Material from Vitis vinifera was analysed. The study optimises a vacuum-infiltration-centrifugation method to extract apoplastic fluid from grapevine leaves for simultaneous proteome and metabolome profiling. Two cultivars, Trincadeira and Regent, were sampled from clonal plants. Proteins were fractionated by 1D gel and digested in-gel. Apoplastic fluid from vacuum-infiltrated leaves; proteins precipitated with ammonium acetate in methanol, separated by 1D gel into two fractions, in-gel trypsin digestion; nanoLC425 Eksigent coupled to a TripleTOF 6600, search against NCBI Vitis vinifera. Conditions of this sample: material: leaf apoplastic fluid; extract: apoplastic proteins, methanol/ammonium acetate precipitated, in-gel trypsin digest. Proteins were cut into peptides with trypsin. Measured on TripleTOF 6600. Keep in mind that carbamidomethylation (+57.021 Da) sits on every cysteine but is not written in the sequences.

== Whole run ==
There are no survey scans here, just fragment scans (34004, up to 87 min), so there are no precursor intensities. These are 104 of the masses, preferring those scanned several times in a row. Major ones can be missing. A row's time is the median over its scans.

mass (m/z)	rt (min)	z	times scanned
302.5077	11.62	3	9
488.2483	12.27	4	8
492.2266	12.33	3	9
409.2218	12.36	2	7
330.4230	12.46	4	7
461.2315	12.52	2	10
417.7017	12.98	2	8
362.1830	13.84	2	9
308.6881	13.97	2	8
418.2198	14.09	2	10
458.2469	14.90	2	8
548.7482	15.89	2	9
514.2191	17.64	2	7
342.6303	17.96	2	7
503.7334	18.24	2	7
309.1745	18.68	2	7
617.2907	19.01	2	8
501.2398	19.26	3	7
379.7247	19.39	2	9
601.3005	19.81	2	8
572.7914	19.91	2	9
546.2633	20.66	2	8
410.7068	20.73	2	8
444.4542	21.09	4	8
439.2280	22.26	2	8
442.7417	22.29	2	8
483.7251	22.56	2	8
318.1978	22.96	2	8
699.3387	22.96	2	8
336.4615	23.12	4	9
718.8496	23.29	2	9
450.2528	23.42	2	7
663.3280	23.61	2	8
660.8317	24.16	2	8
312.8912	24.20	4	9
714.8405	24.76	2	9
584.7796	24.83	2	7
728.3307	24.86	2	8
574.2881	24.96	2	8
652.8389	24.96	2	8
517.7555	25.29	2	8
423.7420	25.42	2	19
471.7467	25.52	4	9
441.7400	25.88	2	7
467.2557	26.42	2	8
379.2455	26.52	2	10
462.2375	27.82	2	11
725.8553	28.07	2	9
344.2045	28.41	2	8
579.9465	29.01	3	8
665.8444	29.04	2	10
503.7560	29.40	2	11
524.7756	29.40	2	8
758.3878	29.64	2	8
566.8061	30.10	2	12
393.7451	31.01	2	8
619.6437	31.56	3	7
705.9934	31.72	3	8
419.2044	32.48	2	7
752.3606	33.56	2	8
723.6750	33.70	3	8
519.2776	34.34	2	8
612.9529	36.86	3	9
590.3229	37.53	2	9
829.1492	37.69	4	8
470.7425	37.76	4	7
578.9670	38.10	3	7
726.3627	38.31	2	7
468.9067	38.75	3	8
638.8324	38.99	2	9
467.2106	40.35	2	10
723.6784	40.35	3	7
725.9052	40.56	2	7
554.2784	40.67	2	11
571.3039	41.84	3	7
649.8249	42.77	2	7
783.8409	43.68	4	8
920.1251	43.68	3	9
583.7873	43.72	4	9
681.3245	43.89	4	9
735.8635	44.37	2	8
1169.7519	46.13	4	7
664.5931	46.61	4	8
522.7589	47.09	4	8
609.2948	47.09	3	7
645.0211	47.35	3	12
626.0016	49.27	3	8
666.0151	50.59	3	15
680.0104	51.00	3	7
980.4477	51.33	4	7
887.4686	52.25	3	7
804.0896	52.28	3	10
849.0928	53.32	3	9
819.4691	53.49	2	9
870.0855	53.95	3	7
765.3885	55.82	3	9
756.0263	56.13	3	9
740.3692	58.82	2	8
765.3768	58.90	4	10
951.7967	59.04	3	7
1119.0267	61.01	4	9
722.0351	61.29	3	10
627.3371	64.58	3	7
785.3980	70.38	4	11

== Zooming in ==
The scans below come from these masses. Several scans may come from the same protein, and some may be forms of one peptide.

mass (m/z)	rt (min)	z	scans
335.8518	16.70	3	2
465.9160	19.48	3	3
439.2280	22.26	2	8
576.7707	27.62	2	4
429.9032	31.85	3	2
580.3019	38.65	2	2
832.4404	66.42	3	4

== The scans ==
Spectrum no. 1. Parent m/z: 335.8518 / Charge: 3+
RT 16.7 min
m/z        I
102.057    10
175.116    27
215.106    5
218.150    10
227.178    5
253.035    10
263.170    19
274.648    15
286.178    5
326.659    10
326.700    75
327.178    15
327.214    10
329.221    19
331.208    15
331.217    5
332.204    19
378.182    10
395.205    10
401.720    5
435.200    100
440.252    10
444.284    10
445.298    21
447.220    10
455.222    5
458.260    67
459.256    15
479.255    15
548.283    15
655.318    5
Explained peaks: imm E = 102.057, y2 = 218.150, y5++ = 274.648, b5++ = 286.178, b3 = 329.221, y3 = 378.182, y4 = 435.200, b4-H2O = 440.252, b4 = 458.260, b4 isotope = 459.256, y5 = 548.283
Likeliest peptide: KSLELGCAK (prob. 0.85)

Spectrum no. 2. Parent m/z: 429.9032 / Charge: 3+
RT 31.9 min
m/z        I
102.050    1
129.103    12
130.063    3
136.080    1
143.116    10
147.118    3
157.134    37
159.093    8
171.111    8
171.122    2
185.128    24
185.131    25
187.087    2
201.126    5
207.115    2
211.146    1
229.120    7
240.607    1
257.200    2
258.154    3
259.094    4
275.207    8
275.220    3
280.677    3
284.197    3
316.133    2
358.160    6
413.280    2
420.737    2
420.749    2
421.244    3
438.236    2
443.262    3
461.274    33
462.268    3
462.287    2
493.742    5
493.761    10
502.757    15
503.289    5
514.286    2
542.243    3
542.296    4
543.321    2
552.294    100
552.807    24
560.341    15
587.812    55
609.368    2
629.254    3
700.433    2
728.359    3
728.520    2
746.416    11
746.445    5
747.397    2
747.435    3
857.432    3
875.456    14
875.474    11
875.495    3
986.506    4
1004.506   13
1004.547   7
Explained peaks: y1-H2O = 129.103, int AV-CO = 143.116, a2 = 157.134, imm W = 159.093, int AV = 171.111, b2 = 185.128, int VE-CO = 201.126, int VE = 229.120, y2-H2O = 257.200, int EE = 259.094, y2 = 275.207, y5++ = 280.677, b3 = 284.197, int EW = 316.133, int VEE = 358.160, y7++ = 438.236, y4-H2O = 443.262, y4 = 461.274, y8-H2O++ = 493.742, y8++ = 502.757, a5 = 514.286, b5 = 542.296, y5-NH3 = 543.321, y9++ = 552.294, y5 = 560.341, y10++ = 587.812, b6 = 728.359, y6 = 746.416, y7-H2O = 857.432, y7 = 875.456, y8-H2O = 986.506, y8 = 1004.506
Likeliest peptide: LAVEEWVGEKK (prob. 0.99)

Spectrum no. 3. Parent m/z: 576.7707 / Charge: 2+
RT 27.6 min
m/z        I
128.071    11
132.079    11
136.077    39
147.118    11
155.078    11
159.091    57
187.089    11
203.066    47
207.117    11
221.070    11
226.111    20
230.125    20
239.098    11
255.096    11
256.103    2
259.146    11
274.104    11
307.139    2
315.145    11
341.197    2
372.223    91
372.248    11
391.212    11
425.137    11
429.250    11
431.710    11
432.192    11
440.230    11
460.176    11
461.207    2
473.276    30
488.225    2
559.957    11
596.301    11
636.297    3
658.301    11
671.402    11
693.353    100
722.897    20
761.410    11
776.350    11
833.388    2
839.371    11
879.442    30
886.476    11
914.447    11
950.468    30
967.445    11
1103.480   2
Explained peaks: imm Y = 136.077, y1 = 147.118, imm W = 159.091, b2 = 203.066, b3-H2O = 256.103, b3 = 274.104, int AWG = 315.145, y3 = 372.223, y7-NH3++ = 431.710, a4 = 432.192, y7++ = 440.230, b4 = 460.176, y4 = 473.276, y6 = 693.353, y7 = 879.442, y8 = 950.468
Likeliest peptide: SDAWGYTPQK (prob. 0.99)

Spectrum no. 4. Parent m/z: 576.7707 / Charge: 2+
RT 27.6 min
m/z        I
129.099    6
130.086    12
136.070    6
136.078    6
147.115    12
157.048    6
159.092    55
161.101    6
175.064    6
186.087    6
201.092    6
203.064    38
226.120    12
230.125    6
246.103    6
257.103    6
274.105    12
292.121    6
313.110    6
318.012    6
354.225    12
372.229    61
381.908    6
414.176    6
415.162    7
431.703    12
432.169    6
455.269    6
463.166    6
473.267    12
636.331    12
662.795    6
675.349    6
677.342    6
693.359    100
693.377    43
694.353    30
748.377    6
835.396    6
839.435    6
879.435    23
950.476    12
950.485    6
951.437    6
The same precursor as scan 3 and at about the same time. The peaks in common include scan 3's b2, b3, y1, y3, y4, y6, y7 and y8.
Explained peaks: y1-NH3 = 130.086, imm Y = 136.078, y1 = 147.115, imm W = 159.092, b2 = 203.064, int PQ = 226.120, a3 = 246.103, b3 = 274.105, y3 = 372.229, y7-NH3++ = 431.703, y4-H2O = 455.269, y4 = 473.267, y5 = 636.331, y6-H2O = 675.349, y6 = 693.359, y6 isotope = 694.353, y7 = 879.435, y8 = 950.476
Likeliest peptide: SDAWGYTPQK (prob. 0.99)

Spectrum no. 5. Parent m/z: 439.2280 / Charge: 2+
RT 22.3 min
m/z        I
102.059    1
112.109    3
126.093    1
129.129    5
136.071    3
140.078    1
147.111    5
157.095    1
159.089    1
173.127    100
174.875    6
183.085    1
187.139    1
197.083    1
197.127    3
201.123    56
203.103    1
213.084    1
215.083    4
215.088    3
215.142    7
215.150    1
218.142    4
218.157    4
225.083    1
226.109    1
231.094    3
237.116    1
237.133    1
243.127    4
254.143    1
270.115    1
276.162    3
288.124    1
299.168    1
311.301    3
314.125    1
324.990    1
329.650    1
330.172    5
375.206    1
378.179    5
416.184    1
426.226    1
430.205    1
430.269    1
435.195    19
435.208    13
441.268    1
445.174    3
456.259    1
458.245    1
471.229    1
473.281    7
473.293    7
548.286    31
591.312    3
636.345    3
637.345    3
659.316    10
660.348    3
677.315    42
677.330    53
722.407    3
Relative to scan 1, this peptide measures about 128.09 Da lighter. The peaks in common include that scan's y2, y3, y4 and y5. Shifted by that mass: scan 1's b3 to 201.123 (b2 here), b4 to 330.172 (b3 here).
Explained peaks: y1 = 147.111, a2 = 173.127, b2 = 201.123, y2 = 218.157, b3 = 330.172, y3 = 378.179, precursor-H2O++ = 430.205, y4 = 435.208, y5 = 548.286, y6-H2O = 659.316, y6 = 677.330
Likeliest peptide: SLELGCAK (prob. 0.99)

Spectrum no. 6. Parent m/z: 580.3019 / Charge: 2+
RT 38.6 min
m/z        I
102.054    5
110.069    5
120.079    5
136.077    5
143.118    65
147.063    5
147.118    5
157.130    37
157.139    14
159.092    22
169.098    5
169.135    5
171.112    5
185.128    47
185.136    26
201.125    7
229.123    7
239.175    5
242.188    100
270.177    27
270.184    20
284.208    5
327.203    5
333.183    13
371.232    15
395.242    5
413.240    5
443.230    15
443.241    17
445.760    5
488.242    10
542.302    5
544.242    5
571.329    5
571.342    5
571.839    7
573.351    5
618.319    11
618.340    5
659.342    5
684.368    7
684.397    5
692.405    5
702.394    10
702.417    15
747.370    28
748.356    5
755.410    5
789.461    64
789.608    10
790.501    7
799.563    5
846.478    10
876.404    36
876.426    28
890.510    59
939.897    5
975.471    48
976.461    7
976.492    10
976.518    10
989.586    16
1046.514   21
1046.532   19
Relative to scan 2, this peptide measures about 128.10 Da lighter. Shared peaks include that scan's b2. Moved by the same mass, divided by the ion's charge: scan 2's y4 to 333.183 (y3 here), y6 to 618.319 (y5 here), y7 to 747.370 (y6 here), y8 to 876.404 (y7 here), y9++ to 488.242 (y8++ here).
Explained peaks: imm E = 102.054, y1 = 147.118, a2 = 157.130, imm W = 159.092, b2 = 185.128, y3 = 333.183, b4-H2O = 395.242, b4 = 413.240, y8++ = 488.242, int VEEW = 544.242, y5 = 618.319, y6 = 747.370, y7 = 876.404, y8 = 975.471, y8 isotope = 976.461, y9 = 1046.514
Likeliest peptide: LAVEEWVGEK (prob. 0.99)

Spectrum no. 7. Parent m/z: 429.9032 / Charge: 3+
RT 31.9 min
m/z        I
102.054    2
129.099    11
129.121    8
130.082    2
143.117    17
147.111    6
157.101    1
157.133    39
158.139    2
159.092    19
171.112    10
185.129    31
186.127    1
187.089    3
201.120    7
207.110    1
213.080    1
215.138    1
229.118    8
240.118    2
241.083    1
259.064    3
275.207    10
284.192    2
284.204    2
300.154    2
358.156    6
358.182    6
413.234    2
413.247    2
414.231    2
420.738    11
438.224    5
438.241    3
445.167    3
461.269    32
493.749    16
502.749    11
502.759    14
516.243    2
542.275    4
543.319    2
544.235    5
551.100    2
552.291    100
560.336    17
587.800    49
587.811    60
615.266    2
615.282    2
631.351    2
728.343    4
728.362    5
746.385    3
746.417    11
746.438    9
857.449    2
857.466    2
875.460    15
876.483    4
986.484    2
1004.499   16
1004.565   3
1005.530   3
Same precursor as scan 2 and at about the same time. Shared peaks include that scan's y5, y6, y7, y7++, y8, y8++, y9++ and y10++.
Explained peaks: imm E = 102.054, y1-H2O = 129.099, y1-NH3 = 130.082, int AV-CO = 143.117, y1 = 147.111, a2 = 157.133, a2 isotope = 158.139, imm W = 159.092, int AV = 171.112, b2 = 185.129, int VE-CO = 201.120, int VE = 229.118, y2 = 275.207, b3 = 284.192, int AVE = 300.154, int VEE = 358.156, b4 = 413.234, int VGEK = 414.231, y7++ = 438.241, int EEW = 445.167, y4 = 461.269, y8-H2O++ = 493.749, y8++ = 502.759, b5 = 542.275, y5-NH3 = 543.319, int VEEW = 544.235, y9++ = 552.291, y5 = 560.336, y10++ = 587.811, b6 = 728.362, y6 = 746.417, y7-H2O = 857.449, y7 = 875.460, y8-H2O = 986.484, y8 = 1004.499
Likeliest peptide: LAVEEWVGEKK (prob. 0.99)

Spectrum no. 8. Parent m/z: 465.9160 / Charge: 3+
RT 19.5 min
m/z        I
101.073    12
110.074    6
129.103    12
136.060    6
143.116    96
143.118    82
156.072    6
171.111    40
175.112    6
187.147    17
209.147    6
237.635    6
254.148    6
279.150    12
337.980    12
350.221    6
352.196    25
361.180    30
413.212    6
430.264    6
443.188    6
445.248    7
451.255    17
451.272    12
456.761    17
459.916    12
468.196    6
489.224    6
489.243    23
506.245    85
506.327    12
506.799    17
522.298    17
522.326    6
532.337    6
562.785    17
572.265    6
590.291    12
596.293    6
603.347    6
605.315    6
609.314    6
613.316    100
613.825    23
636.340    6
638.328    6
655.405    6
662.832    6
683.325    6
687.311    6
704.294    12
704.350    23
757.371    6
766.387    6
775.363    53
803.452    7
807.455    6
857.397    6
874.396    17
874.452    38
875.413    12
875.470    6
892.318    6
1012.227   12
Explained peaks: imm Q = 101.073, imm H = 110.074, a2 = 143.118, b2 = 171.111, y1 = 175.112, b3-H2O = 254.148, int IHV = 350.221, int TIH = 352.196, y3 = 361.180, b9-H2O++ = 445.248, precursor-H2O+++ = 459.916, y4 = 489.243, y9++ = 506.245, b5 = 522.298, y10++ = 562.785, y5-H2O = 572.265, y5 = 590.291, b6-H2O = 603.347, y11++ = 613.316, y11++ isotope = 613.825, y12++ = 662.832, y6-NH3 = 687.311, y6 = 704.350, y7-H2O = 757.371, y7 = 775.363, y8-NH3 = 857.397, y8 = 874.452
Likeliest peptide: AVTIHVANTQGER (prob. 0.99)

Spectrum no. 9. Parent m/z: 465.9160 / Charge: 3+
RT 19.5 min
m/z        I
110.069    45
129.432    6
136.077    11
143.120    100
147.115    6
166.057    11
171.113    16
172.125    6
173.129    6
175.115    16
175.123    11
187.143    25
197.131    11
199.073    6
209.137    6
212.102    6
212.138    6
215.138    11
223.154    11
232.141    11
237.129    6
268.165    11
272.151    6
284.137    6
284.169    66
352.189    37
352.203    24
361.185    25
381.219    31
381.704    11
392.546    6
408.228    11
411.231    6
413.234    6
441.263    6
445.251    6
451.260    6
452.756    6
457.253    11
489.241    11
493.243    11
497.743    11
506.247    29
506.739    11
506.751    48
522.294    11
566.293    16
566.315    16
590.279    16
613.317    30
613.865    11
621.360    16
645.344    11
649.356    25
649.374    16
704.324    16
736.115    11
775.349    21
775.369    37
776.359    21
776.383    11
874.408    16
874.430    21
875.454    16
The same precursor as scan 8 and at about the same time. The peaks in common include scan 8's b5, y1, y3, y4, y5, y7, y9++ and y11++.
Explained peaks: imm H = 110.069, a2 = 143.120, b2 = 171.113, y1 = 175.115, b3 = 272.151, int TIH = 352.189, y3 = 361.185, b9-H2O++ = 445.251, int VTIH = 451.260, y4 = 489.241, y9-NH3++ = 497.743, y9++ = 506.247, b5 = 522.294, y5 = 590.279, y11++ = 613.317, b6 = 621.360, y6 = 704.324, y7 = 775.369, y7 isotope = 776.359, y7 isotope = 776.383, y8 = 874.430
Likeliest peptide: AVTIHVANTQGER (prob. 0.99)

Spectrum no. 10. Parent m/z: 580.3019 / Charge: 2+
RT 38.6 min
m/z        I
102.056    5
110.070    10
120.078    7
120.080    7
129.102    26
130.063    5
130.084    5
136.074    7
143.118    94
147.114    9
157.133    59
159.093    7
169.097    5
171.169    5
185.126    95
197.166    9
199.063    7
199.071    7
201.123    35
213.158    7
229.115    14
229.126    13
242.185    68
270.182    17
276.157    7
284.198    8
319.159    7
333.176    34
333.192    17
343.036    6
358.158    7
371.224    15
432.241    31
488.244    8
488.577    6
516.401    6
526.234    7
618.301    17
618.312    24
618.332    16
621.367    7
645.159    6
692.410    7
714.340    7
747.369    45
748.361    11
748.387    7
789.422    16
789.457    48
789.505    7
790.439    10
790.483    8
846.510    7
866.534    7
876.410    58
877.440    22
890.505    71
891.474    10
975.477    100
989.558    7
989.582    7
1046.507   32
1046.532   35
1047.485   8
The same precursor as scan 6 and at about the same time. Shared peaks include that scan's y1, y3, y5, y6, y7, y8, y8++ and y9.
Explained peaks: imm E = 102.056, y1-H2O = 129.102, y1-NH3 = 130.084, y1 = 147.114, a2 = 157.133, imm W = 159.093, b2 = 185.126, int VE-CO = 201.123, int VE = 229.115, y2 = 276.157, b3 = 284.198, y3 = 333.176, int VEE = 358.158, y4 = 432.241, y8++ = 488.244, y5 = 618.332, y6 = 747.369, y6 isotope = 748.361, y7 = 876.410, y8 = 975.477, y9 = 1046.507
Likeliest peptide: LAVEEWVGEK (prob. 0.99)

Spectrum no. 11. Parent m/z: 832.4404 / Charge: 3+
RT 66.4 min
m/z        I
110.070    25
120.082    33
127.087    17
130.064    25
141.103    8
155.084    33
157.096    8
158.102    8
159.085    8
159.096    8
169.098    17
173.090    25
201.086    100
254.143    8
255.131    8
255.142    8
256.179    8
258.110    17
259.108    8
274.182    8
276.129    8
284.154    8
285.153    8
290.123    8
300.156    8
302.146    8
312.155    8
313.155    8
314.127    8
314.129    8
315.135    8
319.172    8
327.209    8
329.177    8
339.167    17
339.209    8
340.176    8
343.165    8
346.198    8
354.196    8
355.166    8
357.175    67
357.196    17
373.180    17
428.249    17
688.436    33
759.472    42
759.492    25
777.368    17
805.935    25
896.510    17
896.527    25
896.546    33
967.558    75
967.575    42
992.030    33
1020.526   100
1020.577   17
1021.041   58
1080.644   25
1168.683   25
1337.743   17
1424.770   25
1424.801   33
Explained peaks: imm H = 110.070, imm F = 120.082, int GP-CO = 127.087, int GP = 155.084, int VG = 157.096, a2 = 173.090, b2 = 201.086, y2-H2O = 256.179, int EQ = 258.110, y2 = 274.182, int FQ = 276.129, b3 = 300.156, int GPF = 302.146, a4 = 329.177, b4-H2O = 339.167, b4-H2O isotope = 340.176, b4 = 357.175, int PFQ = 373.180, y6 = 688.436, y7 = 759.472, y14++ = 805.935, y8 = 896.527, y9 = 967.575, y17++ = 992.030, y18++ = 1020.526, y18++ isotope = 1021.041, y10 = 1080.644, y12 = 1337.743, y13 = 1424.801
Likeliest peptide: AEVGVGPFQWSEQLAHATSLLVR (prob. 0.99)

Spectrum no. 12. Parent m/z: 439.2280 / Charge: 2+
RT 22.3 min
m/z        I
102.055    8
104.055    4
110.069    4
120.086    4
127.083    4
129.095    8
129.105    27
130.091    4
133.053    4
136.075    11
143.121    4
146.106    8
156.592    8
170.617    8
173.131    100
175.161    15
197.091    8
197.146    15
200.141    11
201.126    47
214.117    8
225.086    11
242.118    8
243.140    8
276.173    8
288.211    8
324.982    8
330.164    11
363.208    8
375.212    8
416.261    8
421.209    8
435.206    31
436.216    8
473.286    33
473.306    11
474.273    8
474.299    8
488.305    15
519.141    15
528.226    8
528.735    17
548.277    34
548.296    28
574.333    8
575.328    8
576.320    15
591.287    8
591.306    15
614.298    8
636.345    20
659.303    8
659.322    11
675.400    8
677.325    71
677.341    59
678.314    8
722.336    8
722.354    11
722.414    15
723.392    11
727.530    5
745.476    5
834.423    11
The same precursor as scan 5 and at about the same time. The peaks in common include that scan's b2, b3, y4, y5 and y6.
Explained peaks: imm E = 102.055, y1-NH3 = 130.091, a2 = 173.131, y2-H2O = 200.141, b2 = 201.126, b3 = 330.164, y4 = 435.206, y4 isotope = 436.216, y5 = 548.277, y6-H2O = 659.322, y6 = 677.325
Likeliest peptide: SLELGCAK (prob. 0.90)

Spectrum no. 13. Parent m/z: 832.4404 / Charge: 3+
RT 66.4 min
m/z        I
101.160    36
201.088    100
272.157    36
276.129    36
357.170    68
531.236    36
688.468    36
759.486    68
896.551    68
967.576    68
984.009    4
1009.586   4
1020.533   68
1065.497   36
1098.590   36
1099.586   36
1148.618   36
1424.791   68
Same precursor as scan 11 and at about the same time. Recurring here: scan 11's b2, b4, y7, y9, y13 and y18++.
Explained peaks: b2 = 201.088, a3 = 272.157, b4 = 357.170, y7 = 759.486, y8 = 896.551, y9 = 967.576, y18++ = 1020.533, y20++ = 1098.590, y13 = 1424.791
Likeliest peptide: AEVGVGPFQWSEQLAHATSLLVR (prob. 0.90)

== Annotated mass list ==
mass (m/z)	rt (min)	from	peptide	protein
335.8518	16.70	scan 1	KSLELGCAK	SCP domain-containing protein (A0ABY9C8U8)
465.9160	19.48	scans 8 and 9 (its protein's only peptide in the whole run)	AVTIHVANTQGER	GH10 domain-containing protein (D7U574) (rests on one peptide)
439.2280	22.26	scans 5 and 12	SLELGCAK	SCP domain-containing protein (A0ABY9C8U8)
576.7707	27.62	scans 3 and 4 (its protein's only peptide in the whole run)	SDAWGYTPQK	Glycoside hydrolase family 5 domain-containing protein (A0A438I8N4) (rests on one peptide)
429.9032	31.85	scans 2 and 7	LAVEEWVGEKK	SCP domain-containing protein (A0ABY9C8U8)
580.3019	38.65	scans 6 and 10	LAVEEWVGEK	SCP domain-containing protein (A0ABY9C8U8)
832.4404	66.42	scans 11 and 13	AEVGVGPFQWSEQLAHATSLLVR	SCP domain-containing protein (A0ABY9C8U8)

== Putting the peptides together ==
- Scans 1, 2, 5, 6, 7, 10, 11, 12 and 13: 5 peptides of SCP domain-containing protein (VitviT2T_010568, A0ABY9C8U8). These scans cover residues 58-80, 114-124 and 149-157 of its 184 residues.